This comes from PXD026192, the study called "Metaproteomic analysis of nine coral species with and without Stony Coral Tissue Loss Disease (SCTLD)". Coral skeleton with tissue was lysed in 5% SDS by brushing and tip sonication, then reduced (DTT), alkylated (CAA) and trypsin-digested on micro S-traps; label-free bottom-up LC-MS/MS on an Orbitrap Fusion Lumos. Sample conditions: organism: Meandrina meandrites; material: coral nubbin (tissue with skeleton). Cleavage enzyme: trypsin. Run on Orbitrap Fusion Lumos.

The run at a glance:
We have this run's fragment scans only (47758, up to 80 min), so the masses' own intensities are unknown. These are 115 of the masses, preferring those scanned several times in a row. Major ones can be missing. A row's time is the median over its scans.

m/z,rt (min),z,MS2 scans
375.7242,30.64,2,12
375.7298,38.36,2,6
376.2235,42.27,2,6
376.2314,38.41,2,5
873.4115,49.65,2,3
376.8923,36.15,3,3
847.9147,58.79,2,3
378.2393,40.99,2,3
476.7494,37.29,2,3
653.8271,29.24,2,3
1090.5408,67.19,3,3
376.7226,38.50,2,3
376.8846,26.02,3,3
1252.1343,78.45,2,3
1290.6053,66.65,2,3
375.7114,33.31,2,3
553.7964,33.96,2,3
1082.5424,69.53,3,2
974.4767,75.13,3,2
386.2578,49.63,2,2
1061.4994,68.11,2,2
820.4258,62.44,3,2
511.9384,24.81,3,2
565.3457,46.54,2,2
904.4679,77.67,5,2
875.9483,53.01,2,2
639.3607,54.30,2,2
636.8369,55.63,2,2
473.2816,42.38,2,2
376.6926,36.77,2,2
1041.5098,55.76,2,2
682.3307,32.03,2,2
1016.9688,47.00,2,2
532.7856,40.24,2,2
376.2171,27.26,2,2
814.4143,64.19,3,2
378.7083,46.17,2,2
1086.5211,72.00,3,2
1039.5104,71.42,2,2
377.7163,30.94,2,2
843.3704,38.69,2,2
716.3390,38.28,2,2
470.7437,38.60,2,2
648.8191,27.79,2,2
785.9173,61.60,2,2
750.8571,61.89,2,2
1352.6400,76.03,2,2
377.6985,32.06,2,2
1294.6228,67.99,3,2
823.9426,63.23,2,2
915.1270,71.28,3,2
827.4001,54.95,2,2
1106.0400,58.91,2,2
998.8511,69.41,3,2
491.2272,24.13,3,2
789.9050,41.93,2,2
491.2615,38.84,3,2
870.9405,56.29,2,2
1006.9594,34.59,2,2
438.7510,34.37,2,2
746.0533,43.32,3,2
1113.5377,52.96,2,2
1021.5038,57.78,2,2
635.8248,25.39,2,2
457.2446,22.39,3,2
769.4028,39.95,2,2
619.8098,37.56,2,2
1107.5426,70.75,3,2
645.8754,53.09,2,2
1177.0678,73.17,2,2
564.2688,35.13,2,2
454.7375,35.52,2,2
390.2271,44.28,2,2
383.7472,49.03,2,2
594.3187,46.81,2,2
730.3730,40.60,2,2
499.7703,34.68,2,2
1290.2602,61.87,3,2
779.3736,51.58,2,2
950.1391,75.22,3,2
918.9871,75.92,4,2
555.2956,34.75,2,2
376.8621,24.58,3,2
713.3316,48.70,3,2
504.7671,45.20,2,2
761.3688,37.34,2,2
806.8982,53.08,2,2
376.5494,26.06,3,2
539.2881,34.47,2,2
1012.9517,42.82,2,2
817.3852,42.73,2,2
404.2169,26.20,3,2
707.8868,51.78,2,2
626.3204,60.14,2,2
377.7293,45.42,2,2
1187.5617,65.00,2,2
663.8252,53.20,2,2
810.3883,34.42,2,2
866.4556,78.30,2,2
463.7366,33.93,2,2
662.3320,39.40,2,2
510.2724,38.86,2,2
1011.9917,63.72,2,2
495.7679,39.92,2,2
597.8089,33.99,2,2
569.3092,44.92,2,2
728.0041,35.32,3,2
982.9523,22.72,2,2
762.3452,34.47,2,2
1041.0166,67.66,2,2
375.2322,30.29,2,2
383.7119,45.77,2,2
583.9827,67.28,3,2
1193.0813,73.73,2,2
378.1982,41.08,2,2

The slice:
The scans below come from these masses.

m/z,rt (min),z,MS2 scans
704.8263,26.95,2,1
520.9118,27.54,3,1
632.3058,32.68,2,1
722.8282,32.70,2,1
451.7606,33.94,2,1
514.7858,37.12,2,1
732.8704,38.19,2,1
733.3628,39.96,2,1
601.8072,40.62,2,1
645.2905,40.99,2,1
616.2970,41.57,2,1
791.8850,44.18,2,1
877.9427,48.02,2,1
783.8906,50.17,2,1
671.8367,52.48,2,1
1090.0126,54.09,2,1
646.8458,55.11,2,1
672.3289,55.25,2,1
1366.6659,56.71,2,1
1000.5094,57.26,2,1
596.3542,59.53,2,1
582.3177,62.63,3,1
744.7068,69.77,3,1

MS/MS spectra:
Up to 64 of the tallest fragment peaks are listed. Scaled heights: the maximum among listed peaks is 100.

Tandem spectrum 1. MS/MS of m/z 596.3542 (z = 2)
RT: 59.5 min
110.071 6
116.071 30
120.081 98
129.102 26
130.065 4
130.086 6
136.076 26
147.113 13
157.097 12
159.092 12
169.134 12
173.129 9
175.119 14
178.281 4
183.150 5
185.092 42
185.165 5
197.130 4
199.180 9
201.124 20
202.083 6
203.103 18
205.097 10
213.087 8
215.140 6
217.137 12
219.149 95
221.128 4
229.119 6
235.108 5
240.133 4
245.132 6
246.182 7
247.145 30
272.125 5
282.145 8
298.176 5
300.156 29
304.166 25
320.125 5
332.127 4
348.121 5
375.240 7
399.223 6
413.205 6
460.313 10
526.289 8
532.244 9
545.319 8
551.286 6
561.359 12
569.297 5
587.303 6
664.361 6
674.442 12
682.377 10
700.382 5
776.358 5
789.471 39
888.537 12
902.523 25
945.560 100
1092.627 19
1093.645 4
Best candidate: VFGVDLTTLVK (very strong, 99%)
Peak assignments:
y9: 945.560
immonium F: 120.081
a2: 219.149
TT-H2O internal: 185.092
y7: 789.471
b2: 247.145
y1-H2O: 129.102
b3: 304.166
DL-CO internal: 201.124
y10: 1092.627
TT internal: 203.103
y1: 147.113
y6: 674.442
GV internal: 157.097
y8: 888.537
y5: 561.359
FG internal: 205.097
y4: 460.313
y2: 246.182
LT internal: 215.140
y1-NH3: 130.086
DL internal: 229.119
GVD internal: 272.125
LT-H2O internal: 197.130

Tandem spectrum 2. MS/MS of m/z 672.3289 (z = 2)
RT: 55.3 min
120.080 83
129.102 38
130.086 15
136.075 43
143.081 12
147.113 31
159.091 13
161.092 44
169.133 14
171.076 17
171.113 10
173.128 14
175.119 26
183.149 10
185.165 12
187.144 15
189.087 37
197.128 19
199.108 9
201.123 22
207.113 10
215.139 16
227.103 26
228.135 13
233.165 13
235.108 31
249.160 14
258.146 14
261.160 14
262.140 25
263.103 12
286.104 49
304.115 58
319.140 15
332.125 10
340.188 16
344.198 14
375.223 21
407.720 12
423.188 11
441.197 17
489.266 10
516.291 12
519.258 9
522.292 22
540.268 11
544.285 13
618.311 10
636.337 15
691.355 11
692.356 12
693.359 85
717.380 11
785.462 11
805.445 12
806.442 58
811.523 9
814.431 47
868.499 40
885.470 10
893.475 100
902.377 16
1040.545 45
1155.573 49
Best candidate: TSN(deam)FSLGNFLDK (very strong, 99%)
Peak assignments:
y8: 893.475
y6: 693.359
immonium F: 120.080
b3: 304.115
y7: 806.442
y10: 1155.573
b3-H2O: 286.104
y9: 1040.545
a2: 161.092
y1-H2O: 129.102
b2: 189.087
FS internal: 235.108
y1: 147.113
y2: 262.140
SL internal: 201.123
y4: 522.292
y3: 375.223
b2-H2O: 171.076
y5: 636.337
y1-NH3: 130.086
GNF internal: 319.140
FL internal: 261.160
SL-CO internal: 173.128
SLG internal: 258.146
FL-CO internal: 233.165
N(deam)F internal: 263.103
FS-CO internal: 207.113
LG internal: 171.113

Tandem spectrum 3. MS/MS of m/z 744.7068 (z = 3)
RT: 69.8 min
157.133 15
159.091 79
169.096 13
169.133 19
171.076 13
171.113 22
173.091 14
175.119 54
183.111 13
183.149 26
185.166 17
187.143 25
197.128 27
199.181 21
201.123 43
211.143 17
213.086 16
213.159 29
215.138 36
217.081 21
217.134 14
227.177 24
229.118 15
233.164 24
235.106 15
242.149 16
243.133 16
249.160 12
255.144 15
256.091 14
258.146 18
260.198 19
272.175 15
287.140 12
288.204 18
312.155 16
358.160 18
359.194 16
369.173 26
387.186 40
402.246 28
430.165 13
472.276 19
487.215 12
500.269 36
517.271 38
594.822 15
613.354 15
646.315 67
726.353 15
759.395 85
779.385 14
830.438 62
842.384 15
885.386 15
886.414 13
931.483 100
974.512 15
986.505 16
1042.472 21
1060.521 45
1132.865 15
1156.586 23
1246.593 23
Best candidate: LGSEILMQNWETALEDLNR (very strong, 99%)
Peak assignments:
y8: 931.483
y6: 759.395
immonium W: 159.091
y5: 646.315
y7: 830.438
y1: 175.119
y9: 1060.521
DL-CO internal: 201.123
b4: 387.186
y4: 517.271
b5: 500.269
EI-CO internal: 215.138
y3: 402.246
b4-H2O: 369.173
IL internal: 227.177
y10: 1246.593
b2: 171.113
SE internal: 217.081
IL-CO internal: 199.181
a5: 472.276
LED internal: 358.160
b3: 258.146
b9: 986.505
EI internal: 243.133
a4: 359.194
b6: 613.354
DL internal: 229.118
TA internal: 173.091

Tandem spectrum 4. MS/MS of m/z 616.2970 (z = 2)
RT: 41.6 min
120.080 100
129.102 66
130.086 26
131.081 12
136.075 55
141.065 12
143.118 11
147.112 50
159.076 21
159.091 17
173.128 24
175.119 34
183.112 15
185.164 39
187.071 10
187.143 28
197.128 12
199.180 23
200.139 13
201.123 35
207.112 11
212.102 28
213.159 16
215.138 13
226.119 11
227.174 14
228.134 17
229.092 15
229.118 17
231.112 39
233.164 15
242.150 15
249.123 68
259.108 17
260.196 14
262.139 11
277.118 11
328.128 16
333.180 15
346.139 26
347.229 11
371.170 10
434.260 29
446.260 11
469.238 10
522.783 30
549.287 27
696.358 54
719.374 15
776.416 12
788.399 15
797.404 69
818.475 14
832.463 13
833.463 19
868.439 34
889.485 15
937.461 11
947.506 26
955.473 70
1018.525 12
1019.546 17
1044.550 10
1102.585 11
Best candidate: EFSATFDSSLK (very strong, 99%)
Peak assignments:
immonium F: 120.080
y9: 955.473
y7: 797.404
a2: 249.123
y1-H2O: 129.102
y6: 696.358
y1: 147.112
SL internal: 201.123
y8: 868.439
y4: 434.260
y5: 549.287
y1-NH3: 130.086
b3-H2O: 346.139
SL-CO internal: 173.128
SA internal: 159.076
b2-H2O: 259.108
SL-H2O internal: 183.112
y2: 260.196
SA-H2O internal: 141.065
SA-CO internal: 131.081
y9-H2O: 937.461
b2: 277.118
y3: 347.229
y9-H2O²⁺: 469.238

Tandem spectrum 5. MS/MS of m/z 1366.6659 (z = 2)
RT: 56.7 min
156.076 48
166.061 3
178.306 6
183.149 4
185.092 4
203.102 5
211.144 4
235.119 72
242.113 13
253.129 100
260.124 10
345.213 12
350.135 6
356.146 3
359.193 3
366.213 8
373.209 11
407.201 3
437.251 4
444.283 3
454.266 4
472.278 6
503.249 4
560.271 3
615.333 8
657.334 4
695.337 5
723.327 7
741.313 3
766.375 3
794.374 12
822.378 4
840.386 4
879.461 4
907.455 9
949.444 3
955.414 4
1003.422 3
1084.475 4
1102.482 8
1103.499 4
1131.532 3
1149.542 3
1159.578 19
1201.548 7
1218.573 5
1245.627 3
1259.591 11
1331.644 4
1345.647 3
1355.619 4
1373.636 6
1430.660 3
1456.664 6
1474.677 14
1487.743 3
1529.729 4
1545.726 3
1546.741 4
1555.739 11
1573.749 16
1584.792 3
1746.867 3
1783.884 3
Best candidate: TTGIVFDSGDGVSHTVPIYEGYALPH (very strong, 99%)
Peak assignments:
y2: 253.129
y2-H2O: 235.119
y1: 156.076
y10: 1159.578
b16: 1573.749
b15: 1474.677
b3-H2O: 242.113
a4: 345.213
b4: 373.209
b16-H2O: 1555.739
b3: 260.124
y3: 366.213
b15-H2O: 1456.664
b14: 1373.636
b5: 472.278
FDS internal: 350.135
b13-H2O: 1218.573
b2: 203.102
b5-H2O: 454.266
y4: 437.251
b14-H2O: 1355.619
PI internal: 211.144
y6: 657.334
PIYE internal: 503.249
PI-CO internal: 183.149
b2-H2O: 185.092
a5: 444.283
PIYEG internal: 560.271
b18: 1783.884
b12: 1149.542
y8: 949.444
b12-H2O: 1131.532

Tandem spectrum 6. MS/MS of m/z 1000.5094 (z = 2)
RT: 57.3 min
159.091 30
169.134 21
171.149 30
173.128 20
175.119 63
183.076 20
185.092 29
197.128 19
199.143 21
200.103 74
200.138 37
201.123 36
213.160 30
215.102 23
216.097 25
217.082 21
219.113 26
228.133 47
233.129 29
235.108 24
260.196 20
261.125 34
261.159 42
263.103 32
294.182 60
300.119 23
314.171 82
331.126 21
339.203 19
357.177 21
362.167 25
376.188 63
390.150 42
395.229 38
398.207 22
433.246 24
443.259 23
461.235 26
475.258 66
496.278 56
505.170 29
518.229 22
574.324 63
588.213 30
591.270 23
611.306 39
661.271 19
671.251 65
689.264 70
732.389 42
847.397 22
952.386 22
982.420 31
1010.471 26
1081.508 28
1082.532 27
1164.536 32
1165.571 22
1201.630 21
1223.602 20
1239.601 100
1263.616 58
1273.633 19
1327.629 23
Best candidate: VVDFLVVM(ox)AYDEQSQIK (very strong, 99%)
Peak assignments:
b3: 314.171
b5: 574.324
y11-CH4SO: 1263.616
y6: 732.389
a2: 171.149
y9: 1081.508
y8: 1010.471
b4: 461.235
a4: 433.246
y11: 1327.629
b2: 199.143
y2: 260.196

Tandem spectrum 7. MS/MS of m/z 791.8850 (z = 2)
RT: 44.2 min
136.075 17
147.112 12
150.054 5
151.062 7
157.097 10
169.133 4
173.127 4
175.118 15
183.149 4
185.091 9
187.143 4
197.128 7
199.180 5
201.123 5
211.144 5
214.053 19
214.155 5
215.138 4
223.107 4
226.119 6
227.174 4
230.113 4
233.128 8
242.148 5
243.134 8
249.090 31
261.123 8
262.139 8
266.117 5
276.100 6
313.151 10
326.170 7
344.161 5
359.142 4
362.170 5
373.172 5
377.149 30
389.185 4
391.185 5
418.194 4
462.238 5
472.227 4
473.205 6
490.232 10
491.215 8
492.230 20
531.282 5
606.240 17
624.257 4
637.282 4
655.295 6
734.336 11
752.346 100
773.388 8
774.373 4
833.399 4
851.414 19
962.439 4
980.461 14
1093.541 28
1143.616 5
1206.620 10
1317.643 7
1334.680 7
Best candidate: TM(ox)QLLEVPYTEDK (very strong, 99%)
Peak assignments:
y6: 752.346
b2: 249.090
b3: 377.149
y9: 1093.541
y4: 492.230
y7: 851.414
immonium Y: 136.075
PYTED internal: 606.240
y8: 980.461
y1: 147.112
y6-H2O: 734.336
y10: 1206.620
b4: 490.232
b3-CH4SO: 313.151
b2-CH4SO: 185.091
y2: 262.139
PY-CO internal: 233.128
LE internal: 243.134
PY internal: 261.123
PYTE internal: 491.215
EVP internal: 326.170
VP internal: 197.128
y11: 1334.680
b4-NH3: 473.205
M(ox)Q internal: 276.100
y5: 655.295
PYT internal: 362.170
QL-CO internal: 214.155
a4: 462.238
y3: 391.185
QL internal: 242.148
y3-H2O: 373.172
LL-CO internal: 199.180
PYT-H2O internal: 344.161
M(ox)QL internal: 389.185
y5-H2O: 637.282
VP-CO internal: 169.133
y8-H2O: 962.439
LL internal: 227.174
y7-H2O: 833.399
LE-CO internal: 215.138
b4-H2O: 472.227
b3-H2O: 359.142

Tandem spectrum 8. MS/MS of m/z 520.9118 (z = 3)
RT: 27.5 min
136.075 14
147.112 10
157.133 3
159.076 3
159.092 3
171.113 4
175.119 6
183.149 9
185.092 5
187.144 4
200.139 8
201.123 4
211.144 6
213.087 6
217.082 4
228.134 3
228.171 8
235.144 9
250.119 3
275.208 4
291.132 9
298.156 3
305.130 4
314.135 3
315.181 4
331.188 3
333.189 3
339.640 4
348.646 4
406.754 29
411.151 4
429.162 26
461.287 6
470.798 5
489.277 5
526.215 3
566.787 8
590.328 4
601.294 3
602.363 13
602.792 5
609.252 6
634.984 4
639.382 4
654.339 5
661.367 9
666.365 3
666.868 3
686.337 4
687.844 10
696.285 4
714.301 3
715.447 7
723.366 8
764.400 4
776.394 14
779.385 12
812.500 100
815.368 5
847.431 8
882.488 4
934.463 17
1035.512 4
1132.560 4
Best candidate: PDTDPTASDAEWKK (strong, 85%); alternatively PDTDPTSADAEWKK (very weak, 10%)
Peak assignments (top candidate):
b4: 429.162
y8: 934.463
y6: 776.394
y1: 147.112
y5: 661.367
y10²⁺: 566.787
y3: 461.287
b2: 213.087
b6-H2O: 609.252
a2: 185.092
y4: 590.328
y10: 1132.560
y2: 275.208
b4-H2O: 411.151
y9: 1035.512
b3: 314.135
immonium W: 159.092
b5: 526.215
y5²⁺: 331.188

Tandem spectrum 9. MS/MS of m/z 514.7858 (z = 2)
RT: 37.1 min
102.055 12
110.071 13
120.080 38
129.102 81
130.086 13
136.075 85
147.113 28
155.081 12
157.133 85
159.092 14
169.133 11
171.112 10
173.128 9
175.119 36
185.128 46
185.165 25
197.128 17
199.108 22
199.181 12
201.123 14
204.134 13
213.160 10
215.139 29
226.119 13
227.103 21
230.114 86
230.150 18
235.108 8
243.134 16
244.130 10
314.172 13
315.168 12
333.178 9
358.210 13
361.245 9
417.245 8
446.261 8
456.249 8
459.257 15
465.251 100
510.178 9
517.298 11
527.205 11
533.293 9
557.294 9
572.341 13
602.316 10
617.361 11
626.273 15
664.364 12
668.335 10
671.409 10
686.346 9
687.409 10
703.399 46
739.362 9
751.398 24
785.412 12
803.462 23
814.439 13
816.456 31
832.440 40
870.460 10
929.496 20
Best candidate: VPEGLGDLTK (strong, 95%)
Peak assignments:
y9²⁺: 465.251
y1-H2O: 129.102
y7: 703.399
y8: 832.440
y1: 147.113
y9: 929.496
y2-H2O: 230.150
b2: 197.128
y8-H2O: 814.439
y1-NH3: 130.086
immonium E: 102.055
a2: 169.133
y5: 533.293
y3: 361.245
y9-H2O²⁺: 456.249

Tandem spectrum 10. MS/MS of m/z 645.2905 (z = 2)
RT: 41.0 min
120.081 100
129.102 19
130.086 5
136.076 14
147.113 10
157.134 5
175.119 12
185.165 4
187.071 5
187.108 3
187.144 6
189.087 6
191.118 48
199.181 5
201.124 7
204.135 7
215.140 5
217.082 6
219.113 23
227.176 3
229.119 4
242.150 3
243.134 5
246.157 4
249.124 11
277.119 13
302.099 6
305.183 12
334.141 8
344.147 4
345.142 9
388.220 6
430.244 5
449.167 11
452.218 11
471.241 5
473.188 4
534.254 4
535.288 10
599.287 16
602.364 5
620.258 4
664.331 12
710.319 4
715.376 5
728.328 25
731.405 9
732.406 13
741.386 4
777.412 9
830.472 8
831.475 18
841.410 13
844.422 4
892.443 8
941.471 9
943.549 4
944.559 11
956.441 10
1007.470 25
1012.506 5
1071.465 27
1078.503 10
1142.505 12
Best candidate: FADDIEFM(ox)TGK (very strong, 99%)
Peak assignments:
immonium F: 120.081
a2: 191.118
y9: 1071.465
y9-CH4SO: 1007.470
y6: 728.328
b2: 219.113
y1-H2O: 129.102
y5: 599.287
y7: 841.410
EF internal: 277.119
y3: 305.183
y10: 1142.505
y6-CH4SO: 664.331
b4: 449.167
y4: 452.218
EF-CO internal: 249.124
y5-CH4SO: 535.288
y1: 147.113
y10-CH4SO: 1078.503
y8: 956.441
y7-CH4SO: 777.412
b3: 334.141
y8-CH4SO: 892.443
DI-CO internal: 201.124
y2: 204.135
y4-CH4SO: 388.220
ADD internal: 302.099
y1-NH3: 130.086
AD internal: 187.071
IE-CO internal: 215.140
IE internal: 243.134
DI internal: 229.119
DDI internal: 344.147
y6-H2O: 710.319
DDIE internal: 473.188
y2-NH3: 187.108

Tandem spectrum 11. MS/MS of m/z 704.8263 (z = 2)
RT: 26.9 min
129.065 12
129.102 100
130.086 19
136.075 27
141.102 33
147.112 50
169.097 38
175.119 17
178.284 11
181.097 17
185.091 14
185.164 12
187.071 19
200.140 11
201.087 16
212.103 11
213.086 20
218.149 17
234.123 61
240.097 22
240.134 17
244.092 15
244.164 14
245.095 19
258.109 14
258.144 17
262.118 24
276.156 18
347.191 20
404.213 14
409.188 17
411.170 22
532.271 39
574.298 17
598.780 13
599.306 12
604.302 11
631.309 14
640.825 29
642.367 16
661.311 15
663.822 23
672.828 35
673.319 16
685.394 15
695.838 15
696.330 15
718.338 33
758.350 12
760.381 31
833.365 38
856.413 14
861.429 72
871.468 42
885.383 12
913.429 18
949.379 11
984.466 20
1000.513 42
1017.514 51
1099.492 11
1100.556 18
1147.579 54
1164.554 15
Best candidate: M(ox)PM(ox)GVTGENLAEK (very strong, 99%)
Peak assignments:
y1-H2O: 129.102
y8: 861.429
y10: 1017.514
y1: 147.112
p-CH4SO²⁺: 672.828
y7: 760.381
y3: 347.191
y1-NH3: 130.086
b2: 245.095
y2: 276.156
y11-CH4SO: 1100.556
b2-CH4SO: 181.097
y2-H2O: 258.144
y11: 1164.554
y12²⁺: 631.309
y12-CH4SO²⁺: 599.306
b9: 949.379

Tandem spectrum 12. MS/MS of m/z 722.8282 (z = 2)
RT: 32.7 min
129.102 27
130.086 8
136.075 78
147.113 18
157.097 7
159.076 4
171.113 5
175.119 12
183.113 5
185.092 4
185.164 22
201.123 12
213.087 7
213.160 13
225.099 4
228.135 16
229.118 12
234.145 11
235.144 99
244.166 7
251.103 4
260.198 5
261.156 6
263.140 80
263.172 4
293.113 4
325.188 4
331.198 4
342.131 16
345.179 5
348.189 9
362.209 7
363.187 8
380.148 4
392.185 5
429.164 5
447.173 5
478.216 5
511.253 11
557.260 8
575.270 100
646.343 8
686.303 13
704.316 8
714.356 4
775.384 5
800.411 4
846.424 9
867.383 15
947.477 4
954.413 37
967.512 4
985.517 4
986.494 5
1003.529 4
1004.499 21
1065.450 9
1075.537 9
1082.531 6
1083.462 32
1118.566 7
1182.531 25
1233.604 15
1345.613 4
Best candidate: VYVESYEPDESK (very strong, 99%)
Peak assignments:
y5: 575.270
a2: 235.144
b2: 263.140
immonium Y: 136.075
y8: 954.413
y9: 1083.462
y1-H2O: 129.102
y10: 1182.531
y1: 147.113
EPD internal: 342.131
y7: 867.383
y6-H2O: 686.303
VE internal: 229.118
VE-CO internal: 201.123
y2: 234.145
y9-H2O: 1065.450
y1-NH3: 130.086
y3: 363.187
y6: 704.316
y5-H2O: 557.260
PD internal: 213.087
b3: 362.209
PDES internal: 429.164
y3-H2O: 345.179
y4: 478.216
YVE internal: 392.185
SY internal: 251.103
ESY internal: 380.148
PD-CO internal: 185.092
y11: 1345.613
YE internal: 293.113

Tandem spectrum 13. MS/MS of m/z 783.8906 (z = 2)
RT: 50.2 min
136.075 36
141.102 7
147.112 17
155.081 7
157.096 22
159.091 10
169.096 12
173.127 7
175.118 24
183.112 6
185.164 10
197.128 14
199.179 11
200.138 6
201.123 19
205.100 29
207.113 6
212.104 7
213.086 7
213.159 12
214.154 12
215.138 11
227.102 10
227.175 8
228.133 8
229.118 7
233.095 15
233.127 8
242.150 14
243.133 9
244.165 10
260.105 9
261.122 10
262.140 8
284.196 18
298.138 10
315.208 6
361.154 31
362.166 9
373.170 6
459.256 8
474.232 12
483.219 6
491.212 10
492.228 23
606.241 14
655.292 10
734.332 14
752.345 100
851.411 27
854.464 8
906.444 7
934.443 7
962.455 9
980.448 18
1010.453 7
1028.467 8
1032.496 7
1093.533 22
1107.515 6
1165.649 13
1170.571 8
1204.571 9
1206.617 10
Relative to scan 7, this peptide measures about 15.99 Da lighter. Recurring here: scan 7's y2, y4, y5, y6, y7, y8, y9 and y10. Moved by the same mass: that scan's b2 to 233.095, b3 to 361.154, b4 to 474.232.
Best candidate: TMQLLEVPYTEDK (very strong, 99%)
Peak assignments:
y6: 752.345
immonium Y: 136.075
b3: 361.154
a2: 205.100
y7: 851.411
y4: 492.228
y9: 1093.533
EV-CO internal: 201.123
y8: 980.448
y1: 147.112
b2: 233.095
QL internal: 242.150
VP internal: 197.128
PYTED internal: 606.241
y6-H2O: 734.332
b4: 474.232
QL-CO internal: 214.154
LL-CO internal: 199.179
LE-CO internal: 215.138
y5: 655.292
y10: 1206.617
PY internal: 261.122
PYTE internal: 491.212
LE internal: 243.133
MQ internal: 260.105
y8-H2O: 962.455
LL internal: 227.175
PY-CO internal: 233.127
y2: 262.140
EV internal: 229.118
y3-H2O: 373.170

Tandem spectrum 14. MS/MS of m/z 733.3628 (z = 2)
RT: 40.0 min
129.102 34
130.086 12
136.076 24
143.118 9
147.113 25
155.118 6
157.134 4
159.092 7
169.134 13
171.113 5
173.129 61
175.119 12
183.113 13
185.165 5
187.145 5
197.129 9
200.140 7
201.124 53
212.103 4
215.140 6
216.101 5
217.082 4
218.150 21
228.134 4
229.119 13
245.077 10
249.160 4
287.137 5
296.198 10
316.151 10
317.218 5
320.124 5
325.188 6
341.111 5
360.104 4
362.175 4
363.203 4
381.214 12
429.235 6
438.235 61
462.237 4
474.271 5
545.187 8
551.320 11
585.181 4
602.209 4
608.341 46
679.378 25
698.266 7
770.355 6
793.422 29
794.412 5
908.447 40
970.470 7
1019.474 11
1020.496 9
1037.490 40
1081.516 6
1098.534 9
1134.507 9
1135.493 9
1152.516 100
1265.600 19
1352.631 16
Best candidate: LSIN(deam)EDNAGIGYAK (very strong, 99%)
Peak assignments:
y11: 1152.516
a2: 173.129
y4: 438.235
b2: 201.124
y6: 608.341
y10: 1037.490
y9: 908.447
y1-H2O: 129.102
y8: 793.422
y7: 679.378
y1: 147.113
immonium Y: 136.076
y2: 218.150
y12: 1265.600
y13: 1352.631
IN(deam) internal: 229.119
b2-H2O: 183.113
y1-NH3: 130.086
y3: 381.214
y5: 551.320
y10-H2O: 1019.474
N(deam)E internal: 245.077
b3-H2O: 296.198
SIN(deam) internal: 316.151
y11-H2O: 1134.507
y11-NH3: 1135.493
GI-CO internal: 143.118
y2-H2O: 200.140
b4: 429.235
GI internal: 171.113
GIG internal: 228.134
N(deam)ED internal: 360.104
y3-H2O: 363.203
N(deam)E-CO internal: 217.082

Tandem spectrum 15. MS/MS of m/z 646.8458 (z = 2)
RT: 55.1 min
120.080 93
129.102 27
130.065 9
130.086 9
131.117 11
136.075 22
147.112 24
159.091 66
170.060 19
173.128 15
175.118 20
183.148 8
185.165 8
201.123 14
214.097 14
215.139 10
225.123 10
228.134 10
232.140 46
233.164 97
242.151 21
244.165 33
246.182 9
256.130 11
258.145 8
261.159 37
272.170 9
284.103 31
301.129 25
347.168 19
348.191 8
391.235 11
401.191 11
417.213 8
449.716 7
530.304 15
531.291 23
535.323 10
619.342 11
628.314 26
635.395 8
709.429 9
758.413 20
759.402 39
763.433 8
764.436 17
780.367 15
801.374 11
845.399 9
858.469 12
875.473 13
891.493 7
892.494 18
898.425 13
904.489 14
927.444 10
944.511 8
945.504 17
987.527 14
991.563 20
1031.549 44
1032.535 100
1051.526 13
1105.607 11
Best candidate: WNVEEVAAFVK picked at isotope +1 (strong, 90%)
Peak assignments:
immonium F: 120.080
immonium W: 159.091
b2-NH3: 284.103
y1-H2O: 129.102
b2: 301.129
y1: 147.112
VAA internal: 242.151
y9: 991.563
y8: 892.494
y7 isotope: 764.436
y10: 1105.607
y5: 535.323
y2: 246.182
y1-NH3: 130.086
y7: 763.433

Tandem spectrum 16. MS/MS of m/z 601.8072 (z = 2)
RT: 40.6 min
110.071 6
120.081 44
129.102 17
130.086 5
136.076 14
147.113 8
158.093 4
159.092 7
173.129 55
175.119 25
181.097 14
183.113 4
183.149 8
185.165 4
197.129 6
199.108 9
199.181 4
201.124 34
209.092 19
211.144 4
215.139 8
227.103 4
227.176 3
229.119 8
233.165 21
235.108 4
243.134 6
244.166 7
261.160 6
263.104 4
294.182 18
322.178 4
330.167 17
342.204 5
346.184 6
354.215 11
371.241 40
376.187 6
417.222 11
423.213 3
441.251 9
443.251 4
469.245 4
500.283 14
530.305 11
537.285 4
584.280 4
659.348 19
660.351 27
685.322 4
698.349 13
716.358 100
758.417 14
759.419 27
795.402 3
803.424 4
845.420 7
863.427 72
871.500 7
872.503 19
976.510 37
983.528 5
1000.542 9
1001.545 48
Best candidate: EPLFDTEPVR (very strong, 99%)
Peak assignments:
y6: 716.358
y7: 863.427
immonium F: 120.081
y3: 371.241
y8: 976.510
y1: 175.119
LF-CO internal: 233.165
b2-H2O: 209.092
y4: 500.283
y6-H2O: 698.349
y3-NH3: 354.215
a2: 199.108
PL-CO internal: 183.149
y7-H2O: 845.420
PV internal: 197.129
LF internal: 261.160
LFD internal: 376.187
b4-H2O: 469.245
b2: 227.103
PL internal: 211.144
FD internal: 263.104
b3-H2O: 322.178
y1-NH3: 158.093
y9²⁺: 537.285
FD-CO internal: 235.108
b6-H2O: 685.322
y7-H2O²⁺: 423.213

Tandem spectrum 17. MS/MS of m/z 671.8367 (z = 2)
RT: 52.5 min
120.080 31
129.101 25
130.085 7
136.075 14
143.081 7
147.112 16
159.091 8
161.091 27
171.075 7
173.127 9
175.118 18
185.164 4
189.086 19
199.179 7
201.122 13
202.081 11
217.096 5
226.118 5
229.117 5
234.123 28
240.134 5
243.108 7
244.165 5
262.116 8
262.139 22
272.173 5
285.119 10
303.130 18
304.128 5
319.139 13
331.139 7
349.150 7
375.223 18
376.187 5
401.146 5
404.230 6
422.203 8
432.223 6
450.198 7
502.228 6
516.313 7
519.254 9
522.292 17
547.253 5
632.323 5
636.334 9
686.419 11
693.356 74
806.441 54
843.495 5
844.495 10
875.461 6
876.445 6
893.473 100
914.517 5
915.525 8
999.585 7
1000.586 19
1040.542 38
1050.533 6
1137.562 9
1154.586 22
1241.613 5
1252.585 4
Compared with scan 2, this peptide measures about 0.98 Da lighter. Recurring here: that scan's y2, y3, y4, y5, y6, y7, y8 and y9. Moved by the same mass: scan 2's b3 to 303.130, y10 to 1154.586.
Best candidate: TSNFSLGNFLDK (very strong, 99%)
Peak assignments:
y8: 893.473
y6: 693.356
y7: 806.441
y9: 1040.542
immonium F: 120.080
NF-CO internal: 234.123
a2: 161.091
y1-H2O: 129.101
y10: 1154.586
y2: 262.139
b2: 189.086
y3: 375.223
b3: 303.130
y4: 522.292
y1: 147.112
SL internal: 201.122
GNF internal: 319.139
SN internal: 202.081
b3-H2O: 285.119
y5: 636.334
SL-CO internal: 173.127
y10-NH3: 1137.562
a4: 422.203
NF internal: 262.116
b4: 450.198
SNF internal: 349.150
SNF-H2O internal: 331.139
b2-H2O: 171.075
y1-NH3: 130.085
y8-H2O: 875.461
y8-NH3: 876.445
LGNF internal: 432.223
FLD internal: 376.187
y11: 1241.613
LD internal: 229.117

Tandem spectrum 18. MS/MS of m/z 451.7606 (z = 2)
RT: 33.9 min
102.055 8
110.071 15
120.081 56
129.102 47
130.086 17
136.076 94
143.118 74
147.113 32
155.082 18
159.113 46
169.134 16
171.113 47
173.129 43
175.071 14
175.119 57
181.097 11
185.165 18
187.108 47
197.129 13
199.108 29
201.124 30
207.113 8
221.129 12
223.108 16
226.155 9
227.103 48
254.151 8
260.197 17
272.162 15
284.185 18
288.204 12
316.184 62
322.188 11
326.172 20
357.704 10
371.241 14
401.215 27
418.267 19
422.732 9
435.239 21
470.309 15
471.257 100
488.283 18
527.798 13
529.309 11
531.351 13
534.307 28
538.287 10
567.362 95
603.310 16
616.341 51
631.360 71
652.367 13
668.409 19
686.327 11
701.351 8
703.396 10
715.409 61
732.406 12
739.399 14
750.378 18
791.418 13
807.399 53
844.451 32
Best candidate: GLTPVM(ox)LR (strong, 90%)
Peak assignments:
y5-CH4SO: 567.362
a2: 143.118
y5: 631.360
y5²⁺: 316.184
y1: 175.119
b2: 171.113
y4: 534.307
y3: 435.239
y6-CH4SO: 668.409
y5-CH4SO²⁺: 284.185
y4-CH4SO: 470.309
b3: 272.162
y3-CH4SO: 371.241
y6: 732.406
y2: 288.204
y6-H2O²⁺: 357.704
b3-H2O: 254.151

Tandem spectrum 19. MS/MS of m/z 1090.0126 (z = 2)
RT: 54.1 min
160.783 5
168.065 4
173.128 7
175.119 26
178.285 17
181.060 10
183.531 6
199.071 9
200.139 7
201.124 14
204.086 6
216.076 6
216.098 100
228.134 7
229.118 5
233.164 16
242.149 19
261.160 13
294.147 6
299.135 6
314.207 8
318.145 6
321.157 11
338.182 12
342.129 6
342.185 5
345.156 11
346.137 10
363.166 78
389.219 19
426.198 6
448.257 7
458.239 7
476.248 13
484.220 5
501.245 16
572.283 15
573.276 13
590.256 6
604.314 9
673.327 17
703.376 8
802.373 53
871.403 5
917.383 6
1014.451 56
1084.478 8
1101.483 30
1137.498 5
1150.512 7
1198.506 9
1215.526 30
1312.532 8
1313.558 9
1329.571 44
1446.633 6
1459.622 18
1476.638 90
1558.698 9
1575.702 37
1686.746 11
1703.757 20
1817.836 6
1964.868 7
Best candidate: SQFLQVFNNSPDETAYYR (very strong, 99%)
Peak assignments:
b2: 216.098
y12: 1476.638
b3: 363.166
y8: 1014.451
y6: 802.373
y11: 1329.571
y13: 1575.702
y9: 1101.483
y10: 1215.526
y1: 175.119
y14: 1703.757
LQ internal: 242.149
QFL internal: 389.219
y12-NH3: 1459.622
y5: 673.327
y3: 501.245
FL-CO internal: 233.164
y4: 572.283
FL internal: 261.160
b4: 476.248
y2: 338.182
y14-NH3: 1686.746
b3-H2O: 345.156
y2-NH3: 321.157
b3-NH3: 346.137
b2-NH3: 199.071
y10-NH3: 1198.506
y11-NH3: 1312.532
b6: 703.376
QV internal: 228.134
b4-H2O: 458.239
a4: 448.257
QV-CO internal: 200.139
NSP internal: 299.135
PDE internal: 342.129
y3-NH3: 484.220

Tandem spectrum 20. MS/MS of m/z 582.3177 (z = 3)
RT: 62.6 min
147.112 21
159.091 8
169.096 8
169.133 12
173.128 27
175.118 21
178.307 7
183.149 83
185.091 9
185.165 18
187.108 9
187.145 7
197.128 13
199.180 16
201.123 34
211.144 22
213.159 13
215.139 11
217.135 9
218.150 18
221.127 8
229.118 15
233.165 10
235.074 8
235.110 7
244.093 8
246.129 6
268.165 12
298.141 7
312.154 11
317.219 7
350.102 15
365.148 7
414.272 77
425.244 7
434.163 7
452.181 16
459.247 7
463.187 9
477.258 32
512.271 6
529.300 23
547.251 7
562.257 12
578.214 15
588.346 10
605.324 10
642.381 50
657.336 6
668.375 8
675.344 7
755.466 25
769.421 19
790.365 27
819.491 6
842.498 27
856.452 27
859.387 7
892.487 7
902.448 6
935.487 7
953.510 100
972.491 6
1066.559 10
Best candidate: VLSM(ox)DIDLSLLDPVAK (very strong, 99%)
Peak assignments:
y4: 414.272
y6: 642.381
y2-NH3: 201.123
y8: 842.498
b7: 790.365
y7: 755.466
y5: 529.300
y1: 147.112
y2: 218.150
a2: 185.165
SM(ox)D internal: 350.102
b2: 213.159
b5: 562.257
PVA internal: 268.165
DPV internal: 312.154
LSM(ox)D internal: 463.187
b6: 675.344
y3: 317.219
y5-NH3: 512.271

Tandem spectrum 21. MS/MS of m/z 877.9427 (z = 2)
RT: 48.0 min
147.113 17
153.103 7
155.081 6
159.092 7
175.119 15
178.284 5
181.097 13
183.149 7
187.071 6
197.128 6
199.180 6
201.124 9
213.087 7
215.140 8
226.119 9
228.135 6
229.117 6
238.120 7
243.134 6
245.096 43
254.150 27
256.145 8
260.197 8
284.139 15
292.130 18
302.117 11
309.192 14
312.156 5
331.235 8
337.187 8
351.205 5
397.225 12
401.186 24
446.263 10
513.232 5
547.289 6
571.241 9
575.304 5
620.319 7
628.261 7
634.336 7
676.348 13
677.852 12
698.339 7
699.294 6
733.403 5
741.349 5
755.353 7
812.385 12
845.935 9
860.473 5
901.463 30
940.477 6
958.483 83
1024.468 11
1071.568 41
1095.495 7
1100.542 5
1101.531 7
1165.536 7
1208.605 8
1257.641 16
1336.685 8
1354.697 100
Best candidate: VGPM(ox)PWLGPQTDEAIK (very strong, 99%)
Peak assignments:
y12: 1354.697
y9: 958.483
PM(ox) internal: 245.096
y10: 1071.568
y8: 901.463
b3: 254.150
b4: 401.186
y1: 147.113
y11: 1257.641
PW internal: 284.139
y6: 676.348
PWL internal: 397.225
y12²⁺: 677.852
GPM(ox) internal: 302.117
PQ internal: 226.119
b4-CH4SO: 337.187
PW-CO internal: 256.145
y12-H2O: 1336.685
y3: 331.235
y2: 260.197
y11-H2O²⁺: 620.319
immonium W: 159.092
y9-H2O: 940.477
GP internal: 155.081
b7-CH4SO: 733.403
y5: 575.304

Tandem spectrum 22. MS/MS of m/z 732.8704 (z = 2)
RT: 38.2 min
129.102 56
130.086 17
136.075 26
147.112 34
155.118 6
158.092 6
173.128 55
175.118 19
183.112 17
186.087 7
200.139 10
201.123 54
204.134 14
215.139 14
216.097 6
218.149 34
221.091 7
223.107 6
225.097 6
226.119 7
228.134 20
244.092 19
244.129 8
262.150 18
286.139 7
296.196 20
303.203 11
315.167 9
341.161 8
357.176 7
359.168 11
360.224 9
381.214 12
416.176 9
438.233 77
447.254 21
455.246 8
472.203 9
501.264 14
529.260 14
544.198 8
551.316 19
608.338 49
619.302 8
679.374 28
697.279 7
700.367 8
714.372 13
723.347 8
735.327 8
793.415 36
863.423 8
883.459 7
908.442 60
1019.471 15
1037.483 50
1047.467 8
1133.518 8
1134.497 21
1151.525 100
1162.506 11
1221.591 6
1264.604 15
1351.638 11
Against scan 14, this peptide measures about 0.98 Da lighter. Shared peaks include scan 14's y3, y4, y5, y6, y7, y8, y9 and y10. Shifted by that mass: that scan's y11 to 1151.525, y12 to 1264.604, y13 to 1351.638.
Best candidate: LSINEDNAGIGYAK (very strong, 99%)
Peak assignments:
y11: 1151.525
y4: 438.233
y9: 908.442
y1-H2O: 129.102
a2: 173.128
b2: 201.123
y10: 1037.483
y6: 608.338
y8: 793.415
y2: 218.149
y1: 147.112
y7: 679.374
immonium Y: 136.075
y11-NH3: 1134.497
b3-H2O: 296.196
IN internal: 228.134
y5: 551.316
NE internal: 244.092
b2-H2O: 183.112
y1-NH3: 130.086
y10-H2O: 1019.471
y12: 1264.604
y3: 381.214
y13: 1351.638
y2-H2O: 200.139
SIN internal: 315.167
INED internal: 472.203
y11-H2O: 1133.518
NA internal: 186.087
GY internal: 221.091
INE internal: 357.176
NE-CO internal: 216.097
NA-CO internal: 158.092

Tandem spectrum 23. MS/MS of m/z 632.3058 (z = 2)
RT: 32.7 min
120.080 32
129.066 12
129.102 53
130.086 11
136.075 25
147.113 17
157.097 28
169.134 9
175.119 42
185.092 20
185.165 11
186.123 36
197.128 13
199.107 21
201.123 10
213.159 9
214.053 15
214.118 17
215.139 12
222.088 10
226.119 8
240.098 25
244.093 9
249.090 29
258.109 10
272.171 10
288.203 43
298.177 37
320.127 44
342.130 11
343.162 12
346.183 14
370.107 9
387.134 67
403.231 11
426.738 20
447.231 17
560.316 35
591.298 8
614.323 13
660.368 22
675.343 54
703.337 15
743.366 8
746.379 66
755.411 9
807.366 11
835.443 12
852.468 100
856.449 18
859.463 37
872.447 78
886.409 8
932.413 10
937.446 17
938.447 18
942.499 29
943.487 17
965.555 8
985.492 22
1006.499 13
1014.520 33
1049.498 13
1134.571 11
Best candidate: TM(ox)AAPDSGLDIR picked at isotope +1 (very strong, 99%)
Peak assignments:
y8: 872.447
b3: 320.127
y2: 288.203
y1: 175.119
y10: 1014.520
b2: 249.090
y6: 660.368
b2-CH4SO: 185.092
y9: 943.487
y3: 403.231

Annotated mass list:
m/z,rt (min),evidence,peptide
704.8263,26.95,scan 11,M(ox)PM(ox)GVTGENLAEK
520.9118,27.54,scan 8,PDTDPTASDAEWKK
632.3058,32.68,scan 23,TM(ox)AAPDSGLDIR picked at isotope +1
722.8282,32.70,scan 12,VYVESYEPDESK
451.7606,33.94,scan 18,GLTPVM(ox)LR
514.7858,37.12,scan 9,VPEGLGDLTK
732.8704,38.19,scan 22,LSINEDNAGIGYAK
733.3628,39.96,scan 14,LSIN(deam)EDNAGIGYAK
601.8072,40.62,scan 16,EPLFDTEPVR
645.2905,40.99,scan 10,FADDIEFM(ox)TGK
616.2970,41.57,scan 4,EFSATFDSSLK
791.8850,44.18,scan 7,TM(ox)QLLEVPYTEDK
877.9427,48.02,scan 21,VGPM(ox)PWLGPQTDEAIK
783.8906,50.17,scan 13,TMQLLEVPYTEDK
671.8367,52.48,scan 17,TSNFSLGNFLDK
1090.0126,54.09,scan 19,SQFLQVFNNSPDETAYYR
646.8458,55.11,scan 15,WNVEEVAAFVK picked at isotope +1
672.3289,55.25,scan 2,TSN(deam)FSLGNFLDK
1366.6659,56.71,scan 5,TTGIVFDSGDGVSHTVPIYEGYALPH
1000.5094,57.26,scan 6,VVDFLVVM(ox)AYDEQSQIK
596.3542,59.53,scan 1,VFGVDLTTLVK
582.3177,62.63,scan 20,VLSM(ox)DIDLSLLDPVAK
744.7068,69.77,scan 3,LGSEILMQNWETALEDLNR